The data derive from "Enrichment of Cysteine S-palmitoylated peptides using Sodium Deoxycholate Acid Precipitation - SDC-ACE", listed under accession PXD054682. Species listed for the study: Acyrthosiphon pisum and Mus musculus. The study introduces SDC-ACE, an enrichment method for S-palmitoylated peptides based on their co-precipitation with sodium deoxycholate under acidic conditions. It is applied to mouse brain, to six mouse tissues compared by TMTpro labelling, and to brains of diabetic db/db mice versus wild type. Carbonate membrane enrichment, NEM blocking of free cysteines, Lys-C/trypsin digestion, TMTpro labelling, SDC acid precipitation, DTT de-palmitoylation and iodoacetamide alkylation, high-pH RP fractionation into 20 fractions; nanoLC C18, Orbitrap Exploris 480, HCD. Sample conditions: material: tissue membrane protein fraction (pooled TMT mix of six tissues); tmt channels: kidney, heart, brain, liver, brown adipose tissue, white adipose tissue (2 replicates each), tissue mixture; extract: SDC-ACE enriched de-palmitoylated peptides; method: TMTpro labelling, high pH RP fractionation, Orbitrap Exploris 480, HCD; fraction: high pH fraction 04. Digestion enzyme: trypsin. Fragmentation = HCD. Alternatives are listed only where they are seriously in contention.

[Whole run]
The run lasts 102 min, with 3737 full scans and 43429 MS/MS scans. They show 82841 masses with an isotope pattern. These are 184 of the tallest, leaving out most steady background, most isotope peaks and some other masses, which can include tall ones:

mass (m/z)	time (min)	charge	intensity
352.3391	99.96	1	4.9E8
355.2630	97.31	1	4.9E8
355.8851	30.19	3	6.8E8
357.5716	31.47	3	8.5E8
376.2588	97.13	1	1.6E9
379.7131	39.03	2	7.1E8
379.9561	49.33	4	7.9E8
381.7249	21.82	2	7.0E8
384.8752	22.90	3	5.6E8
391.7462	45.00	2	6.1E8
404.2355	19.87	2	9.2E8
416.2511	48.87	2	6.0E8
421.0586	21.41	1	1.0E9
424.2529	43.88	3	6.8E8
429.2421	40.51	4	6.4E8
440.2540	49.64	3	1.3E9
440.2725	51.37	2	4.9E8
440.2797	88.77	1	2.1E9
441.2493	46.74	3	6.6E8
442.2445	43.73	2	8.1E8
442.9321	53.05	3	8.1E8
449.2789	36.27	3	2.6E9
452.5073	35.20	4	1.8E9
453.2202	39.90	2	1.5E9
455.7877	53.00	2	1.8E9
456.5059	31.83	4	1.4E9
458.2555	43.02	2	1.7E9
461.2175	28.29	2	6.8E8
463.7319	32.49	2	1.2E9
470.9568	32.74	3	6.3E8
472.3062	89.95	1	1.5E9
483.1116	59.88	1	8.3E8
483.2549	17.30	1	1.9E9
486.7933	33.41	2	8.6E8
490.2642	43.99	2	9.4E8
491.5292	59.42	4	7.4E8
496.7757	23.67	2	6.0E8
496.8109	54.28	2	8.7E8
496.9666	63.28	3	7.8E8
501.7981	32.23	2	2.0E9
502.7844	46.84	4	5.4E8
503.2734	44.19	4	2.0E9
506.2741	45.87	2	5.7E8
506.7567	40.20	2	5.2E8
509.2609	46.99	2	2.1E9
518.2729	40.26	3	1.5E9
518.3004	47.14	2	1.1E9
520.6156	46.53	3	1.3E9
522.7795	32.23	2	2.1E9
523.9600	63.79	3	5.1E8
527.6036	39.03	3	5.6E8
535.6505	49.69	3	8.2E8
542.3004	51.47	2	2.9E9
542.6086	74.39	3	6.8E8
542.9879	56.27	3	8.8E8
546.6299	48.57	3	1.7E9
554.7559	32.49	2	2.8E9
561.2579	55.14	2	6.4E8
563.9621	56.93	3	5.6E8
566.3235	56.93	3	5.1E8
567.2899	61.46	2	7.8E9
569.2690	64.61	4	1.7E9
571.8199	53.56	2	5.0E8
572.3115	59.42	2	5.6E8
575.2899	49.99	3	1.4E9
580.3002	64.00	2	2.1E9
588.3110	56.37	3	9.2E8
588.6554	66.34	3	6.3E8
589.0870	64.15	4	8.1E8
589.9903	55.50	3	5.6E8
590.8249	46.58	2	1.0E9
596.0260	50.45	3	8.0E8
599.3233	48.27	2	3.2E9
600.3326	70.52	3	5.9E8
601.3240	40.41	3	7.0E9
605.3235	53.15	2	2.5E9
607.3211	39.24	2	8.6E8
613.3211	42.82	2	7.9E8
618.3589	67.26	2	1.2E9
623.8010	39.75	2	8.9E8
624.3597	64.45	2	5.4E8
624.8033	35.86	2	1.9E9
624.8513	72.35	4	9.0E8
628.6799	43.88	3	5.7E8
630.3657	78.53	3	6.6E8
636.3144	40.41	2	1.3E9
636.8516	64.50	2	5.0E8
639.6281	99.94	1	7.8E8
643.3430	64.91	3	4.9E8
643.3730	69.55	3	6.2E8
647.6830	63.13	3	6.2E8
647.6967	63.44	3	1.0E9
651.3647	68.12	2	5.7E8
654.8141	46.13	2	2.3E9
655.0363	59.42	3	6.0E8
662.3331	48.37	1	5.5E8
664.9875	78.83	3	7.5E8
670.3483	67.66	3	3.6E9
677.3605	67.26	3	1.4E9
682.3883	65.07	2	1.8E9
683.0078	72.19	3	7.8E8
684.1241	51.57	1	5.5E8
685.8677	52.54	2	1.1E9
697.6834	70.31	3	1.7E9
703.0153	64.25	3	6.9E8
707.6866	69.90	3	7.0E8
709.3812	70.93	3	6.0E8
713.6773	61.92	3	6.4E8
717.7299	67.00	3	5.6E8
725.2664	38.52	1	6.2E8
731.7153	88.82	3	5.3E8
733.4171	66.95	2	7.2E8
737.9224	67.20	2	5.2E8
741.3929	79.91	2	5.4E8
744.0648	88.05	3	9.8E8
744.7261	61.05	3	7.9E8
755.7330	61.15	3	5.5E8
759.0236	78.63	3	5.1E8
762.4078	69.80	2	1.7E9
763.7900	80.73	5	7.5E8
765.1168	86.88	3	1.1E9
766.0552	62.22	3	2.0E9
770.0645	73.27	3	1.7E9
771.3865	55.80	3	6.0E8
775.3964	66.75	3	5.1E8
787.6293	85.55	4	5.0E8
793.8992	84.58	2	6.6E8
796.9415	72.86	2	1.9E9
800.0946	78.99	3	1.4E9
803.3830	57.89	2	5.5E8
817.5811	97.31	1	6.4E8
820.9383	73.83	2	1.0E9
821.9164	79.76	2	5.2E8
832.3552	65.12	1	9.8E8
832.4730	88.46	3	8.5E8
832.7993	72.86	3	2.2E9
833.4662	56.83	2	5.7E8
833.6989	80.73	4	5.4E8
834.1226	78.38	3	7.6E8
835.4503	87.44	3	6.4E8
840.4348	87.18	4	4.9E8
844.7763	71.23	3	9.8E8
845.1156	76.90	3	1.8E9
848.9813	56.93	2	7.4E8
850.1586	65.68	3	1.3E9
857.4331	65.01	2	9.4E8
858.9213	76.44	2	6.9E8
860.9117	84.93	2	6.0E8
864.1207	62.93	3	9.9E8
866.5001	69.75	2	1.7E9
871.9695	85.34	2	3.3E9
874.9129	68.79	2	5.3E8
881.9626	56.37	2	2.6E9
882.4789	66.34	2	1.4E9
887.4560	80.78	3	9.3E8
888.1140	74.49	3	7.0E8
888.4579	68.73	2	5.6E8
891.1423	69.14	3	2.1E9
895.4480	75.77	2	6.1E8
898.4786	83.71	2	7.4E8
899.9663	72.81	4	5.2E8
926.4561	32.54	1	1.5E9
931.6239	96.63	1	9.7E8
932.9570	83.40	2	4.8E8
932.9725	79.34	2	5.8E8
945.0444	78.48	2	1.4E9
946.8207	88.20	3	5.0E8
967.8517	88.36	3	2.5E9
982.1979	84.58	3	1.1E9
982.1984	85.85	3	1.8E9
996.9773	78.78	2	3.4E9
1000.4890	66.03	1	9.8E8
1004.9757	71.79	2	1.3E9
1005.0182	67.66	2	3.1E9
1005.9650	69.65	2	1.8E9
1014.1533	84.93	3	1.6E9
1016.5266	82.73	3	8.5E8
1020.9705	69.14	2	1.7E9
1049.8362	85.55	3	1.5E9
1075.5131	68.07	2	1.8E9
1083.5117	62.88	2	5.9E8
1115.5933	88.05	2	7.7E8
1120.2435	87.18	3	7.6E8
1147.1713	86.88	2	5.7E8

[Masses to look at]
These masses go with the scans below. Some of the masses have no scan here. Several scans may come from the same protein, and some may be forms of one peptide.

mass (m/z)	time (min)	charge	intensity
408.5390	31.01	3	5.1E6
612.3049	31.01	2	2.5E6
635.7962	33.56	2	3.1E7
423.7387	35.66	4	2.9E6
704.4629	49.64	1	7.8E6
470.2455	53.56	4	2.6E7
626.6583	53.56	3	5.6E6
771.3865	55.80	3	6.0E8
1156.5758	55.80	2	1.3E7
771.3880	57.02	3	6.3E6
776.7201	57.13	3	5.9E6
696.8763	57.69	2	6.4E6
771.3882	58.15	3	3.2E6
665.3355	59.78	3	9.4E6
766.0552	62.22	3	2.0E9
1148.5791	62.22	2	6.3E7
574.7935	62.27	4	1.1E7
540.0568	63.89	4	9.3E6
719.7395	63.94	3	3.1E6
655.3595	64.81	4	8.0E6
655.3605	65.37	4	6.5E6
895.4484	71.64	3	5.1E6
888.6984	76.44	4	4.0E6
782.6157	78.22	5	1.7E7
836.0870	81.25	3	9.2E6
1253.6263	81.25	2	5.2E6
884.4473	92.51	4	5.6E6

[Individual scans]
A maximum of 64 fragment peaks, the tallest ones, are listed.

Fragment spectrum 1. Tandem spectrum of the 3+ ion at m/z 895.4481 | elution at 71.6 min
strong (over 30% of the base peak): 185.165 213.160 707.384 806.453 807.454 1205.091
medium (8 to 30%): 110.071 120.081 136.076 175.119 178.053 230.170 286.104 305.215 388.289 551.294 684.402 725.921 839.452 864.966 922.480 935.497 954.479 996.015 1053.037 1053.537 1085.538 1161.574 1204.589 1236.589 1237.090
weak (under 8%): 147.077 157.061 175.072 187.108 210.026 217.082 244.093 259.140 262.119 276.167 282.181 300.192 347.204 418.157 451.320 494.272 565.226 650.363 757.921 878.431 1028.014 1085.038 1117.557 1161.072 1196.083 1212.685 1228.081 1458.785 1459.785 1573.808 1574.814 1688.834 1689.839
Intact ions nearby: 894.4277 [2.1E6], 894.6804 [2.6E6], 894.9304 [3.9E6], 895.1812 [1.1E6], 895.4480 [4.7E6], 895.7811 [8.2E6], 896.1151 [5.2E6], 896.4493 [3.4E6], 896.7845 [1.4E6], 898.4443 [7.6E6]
Matches:
#1 LVSSENFDDYM(ox)K(tmtpro)EVGVGFATR (prob. 99%)
Matched peaks: a2 (185.165), y7 (707.384), b19++ (1205.091), b2 (213.160), y12-CH4SO++ (807.454), y8 (806.453), y5 (551.294), y19-CH4SO++ (1204.589), y14-CH4SO++ (922.480), y1 (175.119), y9 (935.497), y10++ (684.402), y16-CH4SO++ isotope (1053.537), y14++ (954.479), y19++ isotope (1237.090), y15-CH4SO++ (996.015), immonium F (120.081), cleaved tag (305.215), y12++ (839.452), y11-CH4SO++ (725.921), y16-CH4SO++ (1053.037), y16++ isotope (1085.538), immonium Y (136.076), y19++ (1236.589), y6 (650.363), y11++ (757.921), b19-H2O++ (1196.083), int(SS-H2O) (157.061), b3 (300.192), y15++ (1028.014), int(SS) (175.072), y3 (347.204), int(VS) (187.108), y16++ (1085.038), y19-NH3++ (1228.081), int(SSEN) (418.157), int(EN) (244.093), y2-NH3 (259.140), y2 (276.167), int(SS-CO) (147.077), int(SE) (217.082), b3-H2O (282.181), int(NF) (262.119), y4 (494.272)

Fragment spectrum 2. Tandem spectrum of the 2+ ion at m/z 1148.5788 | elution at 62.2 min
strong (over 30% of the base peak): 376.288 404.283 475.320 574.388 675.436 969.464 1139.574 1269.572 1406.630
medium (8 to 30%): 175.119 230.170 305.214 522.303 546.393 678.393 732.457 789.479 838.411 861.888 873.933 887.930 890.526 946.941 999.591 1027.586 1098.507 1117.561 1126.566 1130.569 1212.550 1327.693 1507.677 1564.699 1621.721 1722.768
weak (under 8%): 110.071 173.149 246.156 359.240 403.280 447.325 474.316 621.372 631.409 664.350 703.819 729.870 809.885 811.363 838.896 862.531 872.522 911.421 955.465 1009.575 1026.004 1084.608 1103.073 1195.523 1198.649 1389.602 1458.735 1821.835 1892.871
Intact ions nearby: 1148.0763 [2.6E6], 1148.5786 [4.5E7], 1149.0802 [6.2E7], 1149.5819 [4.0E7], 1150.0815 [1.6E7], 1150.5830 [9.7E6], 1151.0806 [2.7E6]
Matches:
#1 (tmtpro)-VAVTGGTHGNEMC(cam)GVYLAR (prob. 99%)
Matched peaks: b1 (404.283), b2 (475.320), b3 (574.388), y11 (1269.572), y8 (969.464), a1 (376.288), y12 (1406.630), precursor-H2O++ (1139.574), b4 (675.436), y15 (1621.721), y1 (175.119), cleaved tag (305.214), y16 (1722.768), b15++ (887.930), b7 (890.526), b8 (1027.586), y6 (678.393), y4 (522.303), y18++ (946.941), b6 (789.479), y10 (1212.550), y14 (1564.699), a3 (546.393), y9 (1098.507), b5 (732.457), y13 (1507.677), y16++ (861.888), b11 (1327.693), a8 (999.591), b11++ (664.350), y2 (246.156), y3 (359.240), b17++ (1026.004), y10-NH3 (1195.523), b10 (1198.649), a7 (862.531), y12++ (703.819), b13++ (809.885), b12++ (729.870), b9 (1084.608), y17++ (911.421), y5 (621.372), a2 (447.325), y18 (1892.871), b8-H2O (1009.575), b12 (1458.735), immonium H (110.071), y12-NH3 (1389.602), y15++ (811.363), b7-H2O (872.522), y17 (1821.835)

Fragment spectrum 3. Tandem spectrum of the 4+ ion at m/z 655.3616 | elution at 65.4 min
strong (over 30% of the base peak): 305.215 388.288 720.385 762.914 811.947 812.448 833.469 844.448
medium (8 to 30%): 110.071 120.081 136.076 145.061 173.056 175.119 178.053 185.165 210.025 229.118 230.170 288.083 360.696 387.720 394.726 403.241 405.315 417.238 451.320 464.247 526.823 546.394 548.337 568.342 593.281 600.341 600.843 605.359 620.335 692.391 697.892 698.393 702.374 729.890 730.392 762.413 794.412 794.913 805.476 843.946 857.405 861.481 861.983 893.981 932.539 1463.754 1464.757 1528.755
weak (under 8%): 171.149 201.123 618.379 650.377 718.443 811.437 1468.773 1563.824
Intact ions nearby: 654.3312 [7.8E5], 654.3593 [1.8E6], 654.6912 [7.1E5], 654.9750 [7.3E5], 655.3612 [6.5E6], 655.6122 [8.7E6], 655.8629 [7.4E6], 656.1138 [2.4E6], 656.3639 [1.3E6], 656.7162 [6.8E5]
Matches:
#1 DGDK(tmtpro)LVVEC(cam)VM(ox)K(tmtpro)GVTSTR (prob. 99%)
Matched peaks: b4 (720.385), y12-CH4SO++ (811.947), cleaved tag (305.215), b5 (833.469), y11-CH4SO++ isotope (762.914), b3 (288.083), y12++ (843.946), y11++ isotope (794.913), y11-CH4SO++ (762.413), int(GDK(tmtpro)) (605.359), y1 (175.119), y10-CH4SO++ isotope (698.393), b2 (173.056), b4++ (360.696), y10++ isotope (730.392), y11++ (794.412), y6 (620.335), y10-CH4SO++ (697.892), y8-CH4SO++ (568.342), b6 (932.539), y4 (464.247), y10++ (729.890), b5++ (417.238), y8++ isotope (600.843), y7++ (526.823), y8++ (600.341), a2 (145.061), a4 (692.391), b4-H2O (702.374), a5 (805.476), int(GDK(tmtpro)L) (718.443)

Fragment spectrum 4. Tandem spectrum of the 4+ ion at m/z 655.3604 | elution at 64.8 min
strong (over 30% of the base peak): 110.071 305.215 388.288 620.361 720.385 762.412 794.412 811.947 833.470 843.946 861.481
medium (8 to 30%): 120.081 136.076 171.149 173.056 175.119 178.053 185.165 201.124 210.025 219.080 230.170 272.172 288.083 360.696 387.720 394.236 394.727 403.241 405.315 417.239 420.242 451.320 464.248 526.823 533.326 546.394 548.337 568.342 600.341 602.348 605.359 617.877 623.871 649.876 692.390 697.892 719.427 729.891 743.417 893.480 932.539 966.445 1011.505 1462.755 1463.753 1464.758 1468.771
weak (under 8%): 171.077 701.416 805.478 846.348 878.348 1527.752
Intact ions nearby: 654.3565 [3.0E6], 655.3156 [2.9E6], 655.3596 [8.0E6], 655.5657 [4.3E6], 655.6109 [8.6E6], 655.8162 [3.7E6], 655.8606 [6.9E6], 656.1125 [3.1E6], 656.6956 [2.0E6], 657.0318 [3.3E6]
The same precursor as scan 3. Recurring here: scan 3's b6, y1, y4, y7++, y8++, y10++, y11++ and y12++.
Matches:
#1 DGDK(tmtpro)LVVEC(cam)VM(ox)K(tmtpro)GVTSTR (prob. 99%)
Matched peaks: y12-CH4SO++ (811.947), b4 (720.385), y12++ (843.946), b5 (833.470), y11-CH4SO++ (762.412), cleaved tag (305.215), y11++ (794.412), y13-CH4SO++ (861.481), b3 (288.083), y10-CH4SO++ (697.892), int(GDK(tmtpro)) (605.359), y10++ (729.891), y13++ (893.480), b4++ (360.696), y1 (175.119), b2 (173.056), b6 (932.539), y8-CH4SO++ (568.342), y8++ (600.341), y7++ (526.823), y4 (464.248), b5++ (417.239), a4 (692.390), y9-CH4SO++ (617.877), y9++ (649.876), a5 (805.478)

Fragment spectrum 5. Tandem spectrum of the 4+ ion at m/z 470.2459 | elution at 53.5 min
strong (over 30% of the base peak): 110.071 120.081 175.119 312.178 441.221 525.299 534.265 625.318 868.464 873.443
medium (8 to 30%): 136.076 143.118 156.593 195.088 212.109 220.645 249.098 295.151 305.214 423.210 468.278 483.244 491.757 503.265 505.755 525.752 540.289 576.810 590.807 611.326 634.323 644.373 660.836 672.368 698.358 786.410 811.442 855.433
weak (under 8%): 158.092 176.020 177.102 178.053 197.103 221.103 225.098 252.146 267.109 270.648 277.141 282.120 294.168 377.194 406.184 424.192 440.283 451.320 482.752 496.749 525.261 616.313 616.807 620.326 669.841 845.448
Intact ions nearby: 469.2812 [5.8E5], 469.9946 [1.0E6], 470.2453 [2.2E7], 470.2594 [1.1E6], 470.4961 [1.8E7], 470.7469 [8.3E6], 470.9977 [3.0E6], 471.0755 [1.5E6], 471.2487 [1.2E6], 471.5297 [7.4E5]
Matches:
#1 (tmtpro)-YGFNSHGLSAVEHR (prob. 99%)
Matched peaks: immonium H (110.071), y2 (312.178), immonium F (120.081), y3 (441.221), b7++ (534.265), b9-H2O++ (625.318), y1 (175.119), b2 (525.299), y8 (868.464), b5 (873.443), y4 (540.289), y6 (698.358), b1 (468.278), immonium Y (136.076), b4 (786.410), b3 (672.368), b8++ (590.807), b6++ (505.755), y3-H2O (423.210), cleaved tag (305.214), b9++ (634.323), y5 (611.326), y2++ (156.593), y3-H2O++ (212.109), b10-H2O++ (660.836), int(EH-H2O) (249.098), int(HG) (195.088), b5-H2O (855.433), a3 (644.373), y7 (811.442), y9++ (503.265), y2-NH3 (295.151), b7-NH3++ (525.752), b6-H2O++ (496.749), int(SH) (225.098), b10++ (669.841), y1-NH3 (158.092), b7-H2O++ (525.261), a5 (845.448), int(EH) (267.109), y4++ (270.648), a1 (440.283), y2-H2O (294.168), int(SH-CO) (197.103), y3-NH3 (424.192), int(SHG) (282.120)

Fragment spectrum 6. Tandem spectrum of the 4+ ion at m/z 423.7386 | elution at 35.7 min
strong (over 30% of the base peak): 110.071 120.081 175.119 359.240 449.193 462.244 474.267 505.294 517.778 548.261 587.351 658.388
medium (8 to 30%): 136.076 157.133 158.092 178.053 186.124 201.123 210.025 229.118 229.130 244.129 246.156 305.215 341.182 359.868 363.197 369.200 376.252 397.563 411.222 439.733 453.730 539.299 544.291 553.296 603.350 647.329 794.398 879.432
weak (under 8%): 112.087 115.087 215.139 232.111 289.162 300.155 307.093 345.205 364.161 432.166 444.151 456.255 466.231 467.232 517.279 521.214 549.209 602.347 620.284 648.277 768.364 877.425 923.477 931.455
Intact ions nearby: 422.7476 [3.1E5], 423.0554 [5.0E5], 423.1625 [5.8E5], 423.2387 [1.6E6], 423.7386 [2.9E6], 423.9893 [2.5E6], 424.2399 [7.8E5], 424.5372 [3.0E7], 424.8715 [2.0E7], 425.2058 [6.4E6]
Matches:
#1 RNNC(cam)GK(tmtpro)ALDIAR (prob. 99%)
Matched peaks: y4 (474.267), b6++ (517.778), y3 (359.240), y1 (175.119), y5 (587.351), y6 (658.388), y2 (246.156), b7++ (553.296), b7+++ (369.200), y2-NH3 (229.130), y1-NH3 (158.092), cleaved tag (305.215), b7-H2O++ (544.291), int(ALD) (300.155), y4-H2O (456.255), immonium R-NH3 (112.087)

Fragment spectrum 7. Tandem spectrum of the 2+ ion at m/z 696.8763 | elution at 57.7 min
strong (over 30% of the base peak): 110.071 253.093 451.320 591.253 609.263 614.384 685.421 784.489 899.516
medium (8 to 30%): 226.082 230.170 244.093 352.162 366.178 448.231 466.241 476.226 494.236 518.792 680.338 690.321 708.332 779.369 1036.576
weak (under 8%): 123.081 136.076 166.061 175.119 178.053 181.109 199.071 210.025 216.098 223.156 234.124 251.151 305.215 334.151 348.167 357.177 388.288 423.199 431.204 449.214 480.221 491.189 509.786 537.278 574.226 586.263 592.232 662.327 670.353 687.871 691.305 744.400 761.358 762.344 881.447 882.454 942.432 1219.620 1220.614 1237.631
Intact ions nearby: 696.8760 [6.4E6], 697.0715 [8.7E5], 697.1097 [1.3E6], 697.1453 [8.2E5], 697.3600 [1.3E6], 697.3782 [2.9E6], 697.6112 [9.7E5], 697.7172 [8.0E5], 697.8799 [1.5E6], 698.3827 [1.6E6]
Matches:
#1 HGEAVDGLYK(tmtpro) (prob. 45%)
#2 something unlisted (prob. 55%)
Matched peaks: immonium H (110.071), y5 (899.516), y2 (614.384), y4 (784.489), y1 (451.320), b6 (609.263), b6-H2O (591.253), b8 (779.369), b5 (494.236), a5 (466.241), b5-H2O (476.226), b8-H2O (761.358), cleaved tag (305.215), precursor-H2O++ (687.871), immonium Y (136.076), int(GEAV) (357.177), b9 (942.432)

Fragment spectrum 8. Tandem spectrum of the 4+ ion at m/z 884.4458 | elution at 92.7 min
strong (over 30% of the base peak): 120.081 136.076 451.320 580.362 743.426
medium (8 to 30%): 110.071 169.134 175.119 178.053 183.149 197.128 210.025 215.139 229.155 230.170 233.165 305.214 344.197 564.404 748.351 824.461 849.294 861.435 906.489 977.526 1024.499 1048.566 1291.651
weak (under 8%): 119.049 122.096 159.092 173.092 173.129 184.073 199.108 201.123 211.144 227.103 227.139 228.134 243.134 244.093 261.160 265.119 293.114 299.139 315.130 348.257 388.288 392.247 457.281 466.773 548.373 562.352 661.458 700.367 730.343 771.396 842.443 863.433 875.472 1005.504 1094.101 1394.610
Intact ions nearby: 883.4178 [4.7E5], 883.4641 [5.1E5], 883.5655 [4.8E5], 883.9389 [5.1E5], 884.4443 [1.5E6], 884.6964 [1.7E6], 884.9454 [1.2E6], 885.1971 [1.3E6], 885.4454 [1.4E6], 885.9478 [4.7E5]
Matches:
#1 LFSGEDVLYEGDSIVYPVFINEAAYYEK(tmtpro) (prob. 90%)
Matched peaks: immonium Y (136.076), y1 (451.320), y2 (580.362), immonium F (120.081), y3 (743.426), y4 (906.489), int(PVF) (344.197), int(PV) (197.128), y5 (977.526), int(PV-CO) (169.134), a2 (233.165), b7 (748.351), b8 (861.435), cleaved tag (305.214), y6 (1048.566), b9 (1024.499), y8 (1291.651), int(SI) (201.123), int(PVFINE) (700.367), int(NEA) (315.130), b13-H2O (1394.610), int(NE) (244.093), y2-H2O (562.352), int(IN) (228.134), b7-H2O (730.343), int(YE) (293.114), int(PVFI) (457.281), b2 (261.160), int(YE-CO) (265.119), int(SI-CO) (173.129)

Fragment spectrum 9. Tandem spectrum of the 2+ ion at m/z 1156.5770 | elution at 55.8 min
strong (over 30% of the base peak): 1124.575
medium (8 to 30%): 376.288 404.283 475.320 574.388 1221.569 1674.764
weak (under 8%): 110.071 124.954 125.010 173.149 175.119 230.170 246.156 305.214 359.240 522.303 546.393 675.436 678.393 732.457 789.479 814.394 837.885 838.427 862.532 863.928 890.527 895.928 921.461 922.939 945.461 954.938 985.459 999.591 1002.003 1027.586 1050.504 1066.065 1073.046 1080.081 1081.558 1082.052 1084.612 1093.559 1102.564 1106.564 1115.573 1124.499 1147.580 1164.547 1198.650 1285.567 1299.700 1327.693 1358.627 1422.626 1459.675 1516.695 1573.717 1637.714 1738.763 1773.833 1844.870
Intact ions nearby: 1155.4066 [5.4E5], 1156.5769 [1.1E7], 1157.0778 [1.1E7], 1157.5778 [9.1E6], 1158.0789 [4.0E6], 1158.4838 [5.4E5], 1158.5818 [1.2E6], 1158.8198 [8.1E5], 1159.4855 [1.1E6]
Compared with scan 2, the neutral mass is about 16.00 Da heavier. Shared peaks include that scan's b9, b10, b11, y1, y2, y3, y4 and y6. Shifted by that mass, divided by the ion's charge: scan 2's b15++ to 895.928, y8 to 985.459, y11 to 1285.567, y12 to 1422.626, y15 to 1637.714.
Matches:
#1 (tmtpro)-VAVTGGTHGNEM(ox)C(cam)GVYLAR (prob. 99%)
Matched peaks: precursor-CH4SO++ (1124.575), b1 (404.283), b2 (475.320), b3 (574.388), y11-CH4SO (1221.569), a1 (376.288), b14-NH3 (1674.764), y15-CH4SO (1573.717), b4 (675.436), y12-CH4SO (1358.627), y1 (175.119), y8-CH4SO (921.461), b7 (890.527), cleaved tag (305.214), y6 (678.393), b8 (1027.586), y7 (838.427), y4 (522.303), y11 (1285.567), b6 (789.479), y18-CH4SO (1844.870), a3 (546.393), y14-CH4SO (1516.695), precursor-H2O++ (1147.580), b5 (732.457), b11 (1327.693), a8 (999.591), y18-CH4SO++ (922.939), y13-CH4SO (1459.675), y12 (1422.626), b15-NH3 (1773.833), y10-CH4SO (1164.547), b10 (1198.650), y2 (246.156), y15 (1637.714), y9-CH4SO (1050.504), b14-NH3++ (837.885), y3 (359.240), a7 (862.532), y8 (985.459), y16 (1738.763), b15++ (895.928), a11 (1299.700), b9 (1084.612), y18++ (954.938), immonium H (110.071)

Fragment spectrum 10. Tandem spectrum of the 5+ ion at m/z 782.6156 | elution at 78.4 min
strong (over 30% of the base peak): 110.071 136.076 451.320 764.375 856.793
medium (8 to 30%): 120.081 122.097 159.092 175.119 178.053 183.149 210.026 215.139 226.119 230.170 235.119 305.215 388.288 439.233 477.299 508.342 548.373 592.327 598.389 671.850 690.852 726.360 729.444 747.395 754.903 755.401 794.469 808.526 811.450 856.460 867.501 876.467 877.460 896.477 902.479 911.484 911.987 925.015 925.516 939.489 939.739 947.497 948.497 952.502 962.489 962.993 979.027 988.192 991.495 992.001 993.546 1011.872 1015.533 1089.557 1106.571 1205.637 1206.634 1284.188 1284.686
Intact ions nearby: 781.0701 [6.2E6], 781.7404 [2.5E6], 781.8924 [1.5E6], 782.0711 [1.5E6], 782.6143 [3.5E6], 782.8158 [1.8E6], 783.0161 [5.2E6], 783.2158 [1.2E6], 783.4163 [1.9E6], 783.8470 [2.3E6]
Matches:
#1 (tmtpro)-TADGDLAGTVHPQLQDHDFEPLRPGEPIFK(tmtpro) (prob. 99%)
Matched peaks: immonium H (110.071), b5 (764.375), y19+++ isotope (856.793), y1 (451.320), immonium F (120.081), y10++ (729.444), y19++ isotope (1284.686), y13++ isotope (925.516), y12++ (867.501), y19+++ (856.460), b6 (877.460), y2 (598.389), y13++ (925.015), b7 (948.497), b3 (592.327), b16++ isotope (962.993), y4 (808.526), cleaved tag (305.215), b10 isotope (1206.634), y14++ (993.546), b9 (1106.571), y19++ (1284.188), b11++ (671.850), b10 (1205.637), b2 (477.299), b16++ (962.489), int(PQ) (226.119), b25+++ (991.495), int(HP) (235.119)

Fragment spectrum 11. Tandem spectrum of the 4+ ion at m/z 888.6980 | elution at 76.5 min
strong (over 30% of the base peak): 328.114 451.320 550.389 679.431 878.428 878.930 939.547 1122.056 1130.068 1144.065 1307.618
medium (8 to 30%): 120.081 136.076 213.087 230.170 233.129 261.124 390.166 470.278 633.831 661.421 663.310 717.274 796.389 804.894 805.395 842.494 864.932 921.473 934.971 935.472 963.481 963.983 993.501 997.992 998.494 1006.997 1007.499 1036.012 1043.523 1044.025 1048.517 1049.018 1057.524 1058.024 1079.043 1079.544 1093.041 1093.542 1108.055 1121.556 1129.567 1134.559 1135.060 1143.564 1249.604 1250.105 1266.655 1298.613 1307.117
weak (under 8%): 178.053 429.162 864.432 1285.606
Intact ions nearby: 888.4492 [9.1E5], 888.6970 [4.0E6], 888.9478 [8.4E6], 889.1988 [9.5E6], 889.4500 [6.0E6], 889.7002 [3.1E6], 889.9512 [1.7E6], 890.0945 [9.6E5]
Matches:
#1 YLDRDLNRSC(cam)TLTFLGSTATPDDPYEVK(tmtpro) (prob. 99%)
Matched peaks: y1 (451.320), y2 (550.389), y3 (679.431), b14++ isotope (878.930), int(PDD) (328.114), b20++ isotope (1144.065), y5 (939.547), b14++ (878.428), b19++ isotope (1093.542), b20-NH3++ (1135.060), int(PY-CO) (233.129), b22++ isotope (1250.105), y15-NH3++ (963.983), y4 (842.494), b23++ (1307.117), b18-NH3++ (1049.018), b15++ isotope (935.472), b18++ isotope (1058.024), int(PYE) (390.166), immonium Y (136.076), immonium F (120.081), b20++ (1143.564), y12-NH3++ (805.395), b17-H2O++ isotope (998.494), b15++ (934.971), b23-NH3++ (1298.613), y8 (1266.655), int(PY) (261.124), b13++ (804.894), b18++ (1057.524), y5++ (470.278), b19++ (1093.041), b17++ isotope (1007.499), b16++ (963.481), b20-H2O++ (1134.559), b18-H2O++ (1048.517), b5 (663.310), y3-H2O (661.421), int(PD) (213.087), y8++ (633.831), b13-NH3++ (796.389), b22++ (1249.604), int(PDDPYE) (717.274), b17-H2O++ (997.992), b17++ (1006.997), int(TPDD) (429.162)

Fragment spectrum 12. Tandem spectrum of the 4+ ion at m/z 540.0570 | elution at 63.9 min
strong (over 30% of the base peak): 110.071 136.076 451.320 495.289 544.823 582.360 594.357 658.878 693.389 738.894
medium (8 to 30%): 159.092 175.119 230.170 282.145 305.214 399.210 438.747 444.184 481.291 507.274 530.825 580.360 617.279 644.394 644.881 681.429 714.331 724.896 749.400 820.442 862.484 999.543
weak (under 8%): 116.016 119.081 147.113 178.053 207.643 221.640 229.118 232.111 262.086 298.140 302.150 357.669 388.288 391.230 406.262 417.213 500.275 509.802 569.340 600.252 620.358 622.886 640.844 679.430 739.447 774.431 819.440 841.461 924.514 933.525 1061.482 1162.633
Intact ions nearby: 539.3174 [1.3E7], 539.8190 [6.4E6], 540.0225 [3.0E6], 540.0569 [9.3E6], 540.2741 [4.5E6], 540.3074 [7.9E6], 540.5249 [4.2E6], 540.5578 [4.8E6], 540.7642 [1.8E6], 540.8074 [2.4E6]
Matches:
#1 RDGDK(tmtpro)LVVEC(cam)VMK(tmtpro) (prob. 99%)
Matched peaks: b7++ (544.823), y2 (582.360), y1 (451.320), b6++ (495.289), b9++ (658.878), b8++ (594.357), b10++ (738.894), b5++ (438.747), y3 (681.429), b4 (444.184), cleaved tag (305.214), int(VE) (229.118), y4 (841.461)

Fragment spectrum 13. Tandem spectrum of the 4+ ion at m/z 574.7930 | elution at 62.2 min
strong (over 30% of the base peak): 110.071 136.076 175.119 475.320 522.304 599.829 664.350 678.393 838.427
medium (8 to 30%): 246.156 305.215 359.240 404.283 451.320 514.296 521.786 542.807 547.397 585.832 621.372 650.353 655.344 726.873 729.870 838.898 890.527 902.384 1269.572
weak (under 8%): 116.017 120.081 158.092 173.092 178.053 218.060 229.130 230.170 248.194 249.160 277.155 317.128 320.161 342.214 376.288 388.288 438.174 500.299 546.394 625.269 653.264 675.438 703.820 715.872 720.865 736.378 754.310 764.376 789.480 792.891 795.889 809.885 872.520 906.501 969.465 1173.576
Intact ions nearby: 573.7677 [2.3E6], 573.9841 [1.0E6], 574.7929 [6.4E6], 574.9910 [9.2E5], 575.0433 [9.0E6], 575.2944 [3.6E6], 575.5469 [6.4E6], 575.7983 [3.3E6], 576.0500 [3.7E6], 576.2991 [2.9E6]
The same neutral mass as scan 2, in a different charge state and at about the same time. Recurring here: that scan's y2, y3, y4, y5, y6, y8, y11 and y12++.
Matches:
#1 (tmtpro)-VAVTGGTHGNEMC(cam)GVYLAR (prob. 99%)
Matched peaks: b11++ (664.350), y4 (522.304), b2 (475.320), y6 (678.393), immonium H (110.071), y7 (838.427), immonium Y (136.076), b10++ (599.829), y1 (175.119), b1 (404.283), y3 (359.240), b12++ (729.870), b7 (890.527), b9++ (542.807), y2 (246.156), y5 (621.372), b8++ (514.296), y11 (1269.572), b11-H2O++ (655.344), cleaved tag (305.215), y2-NH3 (229.130), int(YL-CO) (249.160), b13++ (809.885), a1 (376.288), b6 (789.480), y1-NH3 (158.092), b4 (675.438), int(GVY) (320.161), int(C(cam)GV) (317.128), int(YL) (277.155), y3-NH3 (342.214), int(HGNE) (438.174), y8 (969.465), a3 (546.394), b7-H2O (872.520), b12-H2O++ (720.865), y12++ (703.820), int(C(cam)G) (218.060)

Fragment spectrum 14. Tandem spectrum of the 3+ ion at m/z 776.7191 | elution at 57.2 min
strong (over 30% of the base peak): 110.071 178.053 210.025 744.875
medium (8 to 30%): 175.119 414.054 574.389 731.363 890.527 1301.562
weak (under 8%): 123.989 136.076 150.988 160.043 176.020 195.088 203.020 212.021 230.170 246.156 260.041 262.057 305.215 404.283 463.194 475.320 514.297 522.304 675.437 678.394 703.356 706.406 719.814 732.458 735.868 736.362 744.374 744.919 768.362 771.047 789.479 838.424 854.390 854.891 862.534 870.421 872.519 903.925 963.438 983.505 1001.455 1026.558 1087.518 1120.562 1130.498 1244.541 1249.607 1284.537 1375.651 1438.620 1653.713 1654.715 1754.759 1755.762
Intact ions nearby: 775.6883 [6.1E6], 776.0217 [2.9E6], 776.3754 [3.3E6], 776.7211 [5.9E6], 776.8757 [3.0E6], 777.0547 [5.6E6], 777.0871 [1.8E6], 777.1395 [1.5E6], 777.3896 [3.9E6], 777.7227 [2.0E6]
Relative to scan 2, the neutral mass is about 31.99 Da heavier. The peaks in common include that scan's b4, b5, b6, b7, y1, y2, y4 and y6. Moved by the same mass, divided by the ion's charge: that scan's b15++ to 903.925, y8 to 1001.455, y9 to 1130.498, y10 to 1244.541, y11 to 1301.562.
Matches:
#1 (tmtpro)-VAVTGGTHGNEM(diox)C(cam)GVYLAR (prob. 90%)
Matched peaks: immonium H (110.071), y11 (1301.562), b7 (890.527), y1 (175.119), b3 (574.389), b2 (475.320), y10 (1244.541), b6 (789.479), b1 (404.283), y12++ (719.814), y8 (1001.455), y9 (1130.498), b7-H2O (872.519), immonium Y (136.076), y4 (522.304), b4 (675.437), y16 isotope (1755.762), y12 (1438.620), y15 isotope (1654.715), a7 (862.534), y6 (678.394), b14++ isotope (854.891), precursor-NH3+++ (771.047), y7 (838.424), y2 (246.156), y16 (1754.759), y15 (1653.713), b15++ (903.925), b8++ (514.297), cleaved tag (305.215), b14++ (854.390), y11-NH3 (1284.537), b5 (732.458)

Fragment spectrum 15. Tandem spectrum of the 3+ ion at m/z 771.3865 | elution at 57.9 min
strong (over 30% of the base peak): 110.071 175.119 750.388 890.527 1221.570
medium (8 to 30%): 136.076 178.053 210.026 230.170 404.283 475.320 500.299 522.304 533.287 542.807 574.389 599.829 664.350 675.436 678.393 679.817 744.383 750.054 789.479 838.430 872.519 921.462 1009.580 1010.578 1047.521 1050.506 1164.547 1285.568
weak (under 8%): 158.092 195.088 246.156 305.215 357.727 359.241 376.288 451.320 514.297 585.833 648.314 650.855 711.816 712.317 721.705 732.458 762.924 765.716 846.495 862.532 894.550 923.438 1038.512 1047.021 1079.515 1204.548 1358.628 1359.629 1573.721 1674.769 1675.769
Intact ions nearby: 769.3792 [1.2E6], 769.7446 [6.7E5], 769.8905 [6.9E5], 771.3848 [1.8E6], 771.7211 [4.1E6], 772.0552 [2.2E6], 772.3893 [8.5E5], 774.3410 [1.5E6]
Same neutral mass as scan 9, in a different charge state, but 2 min later. Recurring here: scan 9's b7, y1, y2, y3, y4, y6, y7 and y11.
Matches:
#1 (tmtpro)-VAVTGGTHGNEM(ox)C(cam)GVYLAR (prob. 99%)
Matched peaks: immonium H (110.071), y11-CH4SO (1221.570), y1 (175.119), precursor-CH4SO+++ isotope (750.388), b7 (890.527), b3 (574.389), b8-H2O isotope (1010.578), b2 (475.320), b6 (789.479), b8-H2O (1009.580), y8-CH4SO (921.462), b1 (404.283), y10-CH4SO (1164.547), precursor-CH4SO+++ (750.054), y7 (838.430), y6 (678.393), immonium Y (136.076), y9-CH4SO (1050.506), b7-H2O (872.519), b4 (675.436), y11 (1285.568), b9++ (542.807), y4 (522.304), y12-CH4SO++ (679.817), b10++ (599.829), b11++ (664.350), b14-NH3 isotope (1675.769), a7 (862.532), b8++ (514.297), y2 (246.156), y12-CH4SO isotope (1359.629), int(HG) (195.088), y12-CH4SO (1358.628), cleaved tag (305.215), y15-CH4SO (1573.721), y3 (359.241), b5 (732.458), a1 (376.288), y1-NH3 (158.092), y12++ isotope (712.317), b14-NH3 (1674.769), y12++ (711.816), precursor-NH3+++ (765.716)

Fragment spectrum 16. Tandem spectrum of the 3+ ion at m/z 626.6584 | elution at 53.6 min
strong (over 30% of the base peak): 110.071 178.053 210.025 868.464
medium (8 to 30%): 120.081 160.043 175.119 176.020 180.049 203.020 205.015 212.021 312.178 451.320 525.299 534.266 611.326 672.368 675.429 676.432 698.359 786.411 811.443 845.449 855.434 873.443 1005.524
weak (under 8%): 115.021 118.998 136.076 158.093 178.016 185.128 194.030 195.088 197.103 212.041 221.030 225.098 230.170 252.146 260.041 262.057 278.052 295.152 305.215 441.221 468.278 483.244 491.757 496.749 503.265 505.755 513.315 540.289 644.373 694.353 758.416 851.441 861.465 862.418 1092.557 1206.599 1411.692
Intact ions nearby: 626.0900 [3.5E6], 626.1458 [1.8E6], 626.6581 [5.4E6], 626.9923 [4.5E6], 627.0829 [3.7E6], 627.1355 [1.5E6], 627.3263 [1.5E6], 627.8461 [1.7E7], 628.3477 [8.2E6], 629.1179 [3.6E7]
Same neutral mass as scan 5, at another charge and at about the same time. Recurring here: that scan's y2, y3, y4, y5, y6, y7, y8 and y9++.
Matches:
#1 (tmtpro)-YGFNSHGLSAVEHR (prob. 99%)
Matched peaks: immonium H (110.071), y8 (868.464), y1 (175.119), b5 (873.443), y2 (312.178), y6 (698.359), b4 (786.411), b3 (672.368), immonium F (120.081), b2 (525.299), y7 (811.443), b7++ (534.266), b5-H2O (855.434), y9 (1005.524), a5 (845.449), y5 (611.326), immonium Y (136.076), b1 (468.278), a3 (644.373), int(HG) (195.088), y8-NH3 (851.441), y10 (1092.557), b6++ (505.755), y9++ (503.265), y2-NH3 (295.152), cleaved tag (305.215), int(SH-CO) (197.103), y4 (540.289), y3 (441.221), int(SH) (225.098), a4 (758.416), y1-NH3 (158.093), y11 (1206.599), b6-H2O++ (496.749)

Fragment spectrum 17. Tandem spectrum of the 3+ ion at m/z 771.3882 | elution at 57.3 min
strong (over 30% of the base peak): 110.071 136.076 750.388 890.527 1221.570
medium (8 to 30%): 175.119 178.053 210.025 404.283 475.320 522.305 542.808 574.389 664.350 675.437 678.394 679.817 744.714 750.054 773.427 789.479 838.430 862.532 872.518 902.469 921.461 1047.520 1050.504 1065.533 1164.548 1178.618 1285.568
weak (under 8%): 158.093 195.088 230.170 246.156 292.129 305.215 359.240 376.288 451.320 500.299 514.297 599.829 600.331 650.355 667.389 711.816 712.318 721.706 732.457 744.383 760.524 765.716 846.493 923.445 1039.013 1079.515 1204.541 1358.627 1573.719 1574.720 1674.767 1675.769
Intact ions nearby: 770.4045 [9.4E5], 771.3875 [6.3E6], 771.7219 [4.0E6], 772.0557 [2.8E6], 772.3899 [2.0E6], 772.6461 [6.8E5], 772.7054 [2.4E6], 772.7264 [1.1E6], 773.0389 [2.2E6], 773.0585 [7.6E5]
Same neutral mass as scan 9, at another charge, but 2 min later. Recurring here: that scan's b7, y1, y2, y3, y4, y6, y7 and y11.
Matches:
#1 (tmtpro)-VAVTGGTHGNEM(ox)C(cam)GVYLAR (prob. 99%)
Matched peaks: immonium H (110.071), y11-CH4SO (1221.570), immonium Y (136.076), b7 (890.527), y1 (175.119), b3 (574.389), y8-CH4SO (921.461), b2 (475.320), b6 (789.479), b1 (404.283), y10-CH4SO (1164.548), y7 (838.430), y6 (678.394), b7-H2O (872.518), y11 (1285.568), b4 (675.437), y12-CH4SO++ (679.817), y4 (522.305), precursor-CH4SO+++ (750.054), y9-CH4SO (1050.504), b11++ (664.350), a7 (862.532), b9++ (542.808), b8++ (514.297), b10++ isotope (600.331), b10++ (599.829), b14-NH3 isotope (1675.769), y2 (246.156), y12-CH4SO (1358.627), cleaved tag (305.215), b5 (732.457), b14-NH3 (1674.767), int(HG) (195.088), y12++ isotope (712.318), a1 (376.288), y3 (359.240), y15-CH4SO isotope (1574.720), y1-NH3 (158.093), y12++ (711.816), y15-CH4SO (1573.719), precursor-NH3+++ (765.716)

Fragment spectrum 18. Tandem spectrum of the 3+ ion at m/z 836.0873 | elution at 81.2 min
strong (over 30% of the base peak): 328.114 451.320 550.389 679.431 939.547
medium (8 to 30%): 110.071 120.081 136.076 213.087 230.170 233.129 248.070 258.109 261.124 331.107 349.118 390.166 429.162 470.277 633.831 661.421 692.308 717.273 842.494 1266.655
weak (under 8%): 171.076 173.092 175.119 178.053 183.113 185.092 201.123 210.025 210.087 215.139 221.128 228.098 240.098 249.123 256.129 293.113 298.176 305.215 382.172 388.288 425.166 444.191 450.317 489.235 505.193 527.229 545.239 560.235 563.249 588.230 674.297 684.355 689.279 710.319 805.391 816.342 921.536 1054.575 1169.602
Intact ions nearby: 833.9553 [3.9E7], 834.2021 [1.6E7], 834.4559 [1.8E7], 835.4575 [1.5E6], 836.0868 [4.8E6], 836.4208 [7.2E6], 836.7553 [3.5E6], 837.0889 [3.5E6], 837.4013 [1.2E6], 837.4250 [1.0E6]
Against scan 11, the neutral mass is about 1045.52 Da lighter. Shared peaks include scan 11's y1, y2, y3, y4, y5, y5++, y8 and y8++.
Matches:
#1 SC(cam)TLTFLGSTATPDDPYEVK(tmtpro) (prob. 99%)
Matched peaks: y1 (451.320), y2 (550.389), y3 (679.431), y5 (939.547), int(PDD) (328.114), y4 (842.494), int(PY-CO) (233.129), int(PYE) (390.166), immonium Y (136.076), immonium F (120.081), int(PY) (261.124), y8 (1266.655), b2 (248.070), int(PD) (213.087), b3-H2O (331.107), y3-H2O (661.421), b3 (349.118), y5++ (470.277), int(PDDPYE) (717.273), b6-H2O (692.308), int(TPDD) (429.162), y8++ (633.831), cleaved tag (305.215), y6 (1054.575), b5-H2O (545.239), int(PD-CO) (185.092), b4-H2O (444.191), int(TA) (173.092), int(TL) (215.139), int(YE) (293.113), int(TF) (249.123), b7-H2O (805.391), int(PDDPY) (588.230), int(PDDP) (425.166), b6 (710.319), int(PYEV) (489.235), y7 (1169.602), int(DPYE) (505.193), y9++ (684.355), b5 (563.249), int(TF-CO) (221.128), y5-H2O (921.536)

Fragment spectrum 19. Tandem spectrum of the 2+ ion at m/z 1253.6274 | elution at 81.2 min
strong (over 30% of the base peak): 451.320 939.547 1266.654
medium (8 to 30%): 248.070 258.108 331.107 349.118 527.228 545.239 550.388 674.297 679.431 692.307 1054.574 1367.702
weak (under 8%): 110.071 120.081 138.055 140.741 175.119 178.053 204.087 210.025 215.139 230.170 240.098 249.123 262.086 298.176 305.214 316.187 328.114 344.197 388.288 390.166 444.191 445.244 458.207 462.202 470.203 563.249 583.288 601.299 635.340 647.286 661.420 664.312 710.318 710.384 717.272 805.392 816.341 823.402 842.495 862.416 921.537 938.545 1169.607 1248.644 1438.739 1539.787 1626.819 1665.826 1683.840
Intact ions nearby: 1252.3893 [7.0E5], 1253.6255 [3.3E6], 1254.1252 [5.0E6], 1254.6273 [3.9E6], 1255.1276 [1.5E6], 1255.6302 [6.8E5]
The same neutral mass as scan 18, in a different charge state and at about the same time. Shared peaks include that scan's y1, y2, y3, y4, y5, y6, y7 and y8.
Matches:
#1 SC(cam)TLTFLGSTATPDDPYEVK(tmtpro) (prob. 99%)
Matched peaks: y5 (939.547), y8 (1266.654), y1 (451.320), y2 (550.388), y3 (679.431), y6 (1054.574), y9 (1367.702), b6-H2O (692.307), b3-H2O (331.107), b3 (349.118), b5-H2O (545.239), b2 (248.070), y10 (1438.739), y13 (1683.840), b4-H2O (444.191), int(PDDPYE) (717.272), y4 (842.495), b5 (563.249), b7-H2O (805.392), y5-H2O (921.537), int(TL) (215.139), int(TLT-H2O) (298.176), cleaved tag (305.214), immonium F (120.081), int(PDD) (328.114), y11 (1539.787), int(PYE) (390.166), b6 (710.318), int(TF) (249.123), y8-H2O (1248.644), y7 (1169.607), b7 (823.402), b4 (462.202), b8-H2O (862.416), y3-H2O (661.420), int(TLT) (316.187), y12 (1626.819), y13-H2O (1665.826), int(C(cam)T) (262.086)

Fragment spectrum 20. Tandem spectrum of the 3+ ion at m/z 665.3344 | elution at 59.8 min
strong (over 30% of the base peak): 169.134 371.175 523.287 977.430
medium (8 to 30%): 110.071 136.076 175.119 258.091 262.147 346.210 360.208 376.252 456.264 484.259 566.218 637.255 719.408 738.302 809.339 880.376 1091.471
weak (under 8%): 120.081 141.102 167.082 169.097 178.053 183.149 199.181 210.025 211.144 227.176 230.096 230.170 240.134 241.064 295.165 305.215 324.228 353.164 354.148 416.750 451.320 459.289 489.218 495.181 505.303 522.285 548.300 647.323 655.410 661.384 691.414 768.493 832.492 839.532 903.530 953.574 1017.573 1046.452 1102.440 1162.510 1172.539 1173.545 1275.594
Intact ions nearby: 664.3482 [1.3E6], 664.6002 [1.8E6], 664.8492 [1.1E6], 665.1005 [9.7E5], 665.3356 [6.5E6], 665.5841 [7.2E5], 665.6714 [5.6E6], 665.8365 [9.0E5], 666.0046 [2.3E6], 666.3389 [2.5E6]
Matches:
#1 (tmtpro)-AM(ox)PVLANPAATAAC(cam)C(cam)R (prob. 99%)
Matched peaks: b2 (523.287), y9 (977.430), y7 (809.339), b4 (719.408), y6 (738.302), y8 (880.376), y1 (175.119), b1 (376.252), y5 (637.255), y4 (566.218), y10 (1091.471), b5 (832.492), y11 (1162.510), b7 (1017.573), int(PA) (169.097), b2-CH4SO (459.289), b4-CH4SO (655.410), int(PA-CO) (141.102), b6 (903.530), y12 (1275.594), a4 (691.414), y9++ (489.218), b5-CH4SO (768.493), b7-CH4SO (953.574), cleaved tag (305.215), int(PAA) (240.134), b6-CH4SO (839.532), y3 (495.181)

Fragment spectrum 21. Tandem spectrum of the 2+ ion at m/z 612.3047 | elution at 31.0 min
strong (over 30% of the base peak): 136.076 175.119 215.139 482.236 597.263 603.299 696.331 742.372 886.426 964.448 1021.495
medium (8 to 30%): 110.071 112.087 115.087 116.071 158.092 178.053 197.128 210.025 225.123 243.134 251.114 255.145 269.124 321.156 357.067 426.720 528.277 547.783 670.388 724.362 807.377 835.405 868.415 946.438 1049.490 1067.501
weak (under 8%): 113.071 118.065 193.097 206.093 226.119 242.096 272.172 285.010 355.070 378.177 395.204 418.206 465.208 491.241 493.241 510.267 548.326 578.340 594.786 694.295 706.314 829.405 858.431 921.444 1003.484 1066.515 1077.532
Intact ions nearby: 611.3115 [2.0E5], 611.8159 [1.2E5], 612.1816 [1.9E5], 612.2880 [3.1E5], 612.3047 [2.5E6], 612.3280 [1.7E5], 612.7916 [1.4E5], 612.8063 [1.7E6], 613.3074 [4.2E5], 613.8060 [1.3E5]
Matches:
#1 ELERVDSGYR (prob. 99%)
Matched peaks: y4 (482.236), b6 (742.372), precursor-H2O++ (603.299), y1 (175.119), immonium Y (136.076), a2 (215.139), y8-NH3 (964.448), y6 (696.331), b8 (886.426), y5 (597.263), a9 (1021.495), y7++ (426.720), y9++ (547.783), y7-NH3 (835.405), y1-NH3 (158.092), b9 (1049.490), b8-H2O (868.415), b6-H2O (724.362), immonium R-NH3 (112.087), b4 (528.277), b2 (243.134), y2-NH3 (321.156), b2-H2O (225.123), a8 (858.431), y7-NH3++ (418.206), y4-NH3 (465.208), y3 (395.204), b7 (829.405), y9-NH3 (1077.532), y8++ (491.241), y3-NH3 (378.177), b4-H2O (510.267)

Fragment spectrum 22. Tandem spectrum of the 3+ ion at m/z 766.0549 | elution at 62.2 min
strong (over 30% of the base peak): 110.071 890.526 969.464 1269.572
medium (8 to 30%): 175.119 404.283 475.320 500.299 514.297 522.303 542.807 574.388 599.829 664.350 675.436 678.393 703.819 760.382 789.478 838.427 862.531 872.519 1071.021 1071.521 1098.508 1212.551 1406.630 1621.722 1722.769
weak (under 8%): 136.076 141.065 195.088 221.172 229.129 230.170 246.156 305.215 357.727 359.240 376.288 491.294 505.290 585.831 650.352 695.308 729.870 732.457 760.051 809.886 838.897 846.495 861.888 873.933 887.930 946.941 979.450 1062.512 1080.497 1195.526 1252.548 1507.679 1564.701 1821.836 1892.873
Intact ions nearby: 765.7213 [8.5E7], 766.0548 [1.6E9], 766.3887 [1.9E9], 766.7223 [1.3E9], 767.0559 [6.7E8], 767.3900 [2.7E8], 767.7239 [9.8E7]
The same neutral mass as scan 13, at another charge and at about the same time. The peaks in common include scan 13's y2, y3, y4, y6, y7, y8, y11 and y12++.
Matches:
#1 (tmtpro)-VAVTGGTHGNEMC(cam)GVYLAR (prob. 99%)
Matched peaks: immonium H (110.071), y11 (1269.572), b7 (890.526), y8 (969.464), y10 (1212.551), b3 (574.388), b6 (789.478), y7 (838.427), y1 (175.119), b11++ (664.350), b2 (475.320), y9 (1098.508), y12++ (703.819), y6 (678.393), b1 (404.283), y12 (1406.630), b7-H2O (872.519), y16 (1722.769), y4 (522.303), b9++ (542.807), a7 (862.531), b4 (675.436), precursor-NH3+++ (760.382), b8++ (514.297), y15 (1621.722), b10++ (599.829), int(HG) (195.088), y11-NH3 (1252.548), b5 (732.457), b15++ (887.930), y18++ (946.941), y9-H2O (1080.497), y2 (246.156), y16++ (861.888), immonium Y (136.076), a1 (376.288), b12++ (729.870), y3 (359.240), precursor-H2O+++ (760.051), y12-NH3++ (695.308), y14 (1564.701), y10-NH3 (1195.526), b8-H2O++ (505.290), b13++ (809.886), y18 (1892.873), y2-NH3 (229.129), y17 (1821.836), cleaved tag (305.215), y13 (1507.679)

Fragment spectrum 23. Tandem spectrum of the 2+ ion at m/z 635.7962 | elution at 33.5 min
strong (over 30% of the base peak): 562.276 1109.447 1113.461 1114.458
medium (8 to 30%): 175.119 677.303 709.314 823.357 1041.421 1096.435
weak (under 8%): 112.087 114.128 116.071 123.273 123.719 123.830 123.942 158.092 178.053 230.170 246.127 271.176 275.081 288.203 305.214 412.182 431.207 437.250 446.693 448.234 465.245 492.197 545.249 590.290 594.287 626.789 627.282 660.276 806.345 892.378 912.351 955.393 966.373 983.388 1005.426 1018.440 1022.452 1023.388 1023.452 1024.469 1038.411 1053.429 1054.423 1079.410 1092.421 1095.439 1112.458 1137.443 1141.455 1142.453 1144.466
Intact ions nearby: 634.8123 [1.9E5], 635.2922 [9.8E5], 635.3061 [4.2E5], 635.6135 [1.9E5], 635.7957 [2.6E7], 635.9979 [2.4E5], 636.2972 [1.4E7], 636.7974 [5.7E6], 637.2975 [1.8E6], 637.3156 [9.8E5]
Matches:
#1 (tmtpro)-C(cam)EDNC(cam)IR (prob. 99%)
Matched peaks: y4 (562.276), y1 (175.119), b3 (709.314), b4 (823.357), y5 (677.303), b5 (983.388), y4-NH3 (545.249), b1 (465.245), a5 (955.393), b2 (594.287), y6 (806.345), y2 (288.203), y1-NH3 (158.092), y3 (448.234), y2-NH3 (271.176), y3-NH3 (431.207), y5-NH3 (660.276), precursor-NH3++ (627.282), cleaved tag (305.214), immonium R-NH3 (112.087), a1 (437.250), precursor-H2O++ (626.789)

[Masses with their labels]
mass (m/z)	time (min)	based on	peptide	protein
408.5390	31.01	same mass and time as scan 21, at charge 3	ELERVDSGYR	Gcdh
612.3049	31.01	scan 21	ELERVDSGYR	Gcdh
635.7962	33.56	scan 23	(tmtpro)-C(cam)EDNC(cam)IR	Gcdh
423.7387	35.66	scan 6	RNNC(cam)GK(tmtpro)ALDIAR	Gcdh
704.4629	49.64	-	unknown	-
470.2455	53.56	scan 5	(tmtpro)-YGFNSHGLSAVEHR	Dhodh
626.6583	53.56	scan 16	(tmtpro)-YGFNSHGLSAVEHR	Dhodh
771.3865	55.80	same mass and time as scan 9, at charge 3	(tmtpro)-VAVTGGTHGNEM(ox)C(cam)GVYLAR	Acy3
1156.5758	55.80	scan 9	(tmtpro)-VAVTGGTHGNEM(ox)C(cam)GVYLAR	Acy3
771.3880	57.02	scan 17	(tmtpro)-VAVTGGTHGNEM(ox)C(cam)GVYLAR	Acy3
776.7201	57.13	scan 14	(tmtpro)-VAVTGGTHGNEM(diox)C(cam)GVYLAR	Acy3
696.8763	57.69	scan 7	HGEAVDGLYK(tmtpro) (only a guess)	Dhodh, if the peptide is right
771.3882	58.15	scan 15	(tmtpro)-VAVTGGTHGNEM(ox)C(cam)GVYLAR	Acy3
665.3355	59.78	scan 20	(tmtpro)-AM(ox)PVLANPAATAAC(cam)C(cam)R	Acy3
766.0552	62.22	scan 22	(tmtpro)-VAVTGGTHGNEMC(cam)GVYLAR	Acy3
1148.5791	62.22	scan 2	(tmtpro)-VAVTGGTHGNEMC(cam)GVYLAR	Acy3
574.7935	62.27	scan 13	(tmtpro)-VAVTGGTHGNEMC(cam)GVYLAR	Acy3
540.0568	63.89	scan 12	RDGDK(tmtpro)LVVEC(cam)VMK(tmtpro)	Fabp4
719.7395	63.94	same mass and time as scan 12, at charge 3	RDGDK(tmtpro)LVVEC(cam)VMK(tmtpro)	Fabp4
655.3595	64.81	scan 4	DGDK(tmtpro)LVVEC(cam)VM(ox)K(tmtpro)GVTSTR	Fabp4
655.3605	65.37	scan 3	DGDK(tmtpro)LVVEC(cam)VM(ox)K(tmtpro)GVTSTR	Fabp4
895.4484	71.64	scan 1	LVSSENFDDYM(ox)K(tmtpro)EVGVGFATR	Fabp4
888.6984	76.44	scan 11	YLDRDLNRSC(cam)TLTFLGSTATPDDPYEVK(tmtpro)	Acy3
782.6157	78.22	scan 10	(tmtpro)-TADGDLAGTVHPQLQDHDFEPLRPGEPIFK(tmtpro)	Acy3
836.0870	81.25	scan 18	SC(cam)TLTFLGSTATPDDPYEVK(tmtpro)	Acy3
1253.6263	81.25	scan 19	SC(cam)TLTFLGSTATPDDPYEVK(tmtpro)	Acy3
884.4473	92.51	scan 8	LFSGEDVLYEGDSIVYPVFINEAAYYEK(tmtpro)	Acy3

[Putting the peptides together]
- Scans 1, 3, 4 and 12: 3 peptides of Fatty acid-binding protein, adipocyte (Fabp4, P04117). These scans cover residues 11-31 and 109-127 of its 132 residues.
- Scans 2, 8, 9, 10, 11, 13, 14, 15, 17, 18, 19, 20 and 22: 6 peptides of N-acyl-aromatic-L-amino acid amidohydrolase (carboxylate-forming) (Acy3, Q91XE4). These scans cover residues 14-32, 48-91 and 233-290 of its 318 residues.
- Scans 6, 21 and 23: 3 peptides of Glutaryl-CoA dehydrogenase, mitochondrial (Gcdh, Q60759). These scans cover residues 129-138, 228-234 and 372-383 of its 438 residues.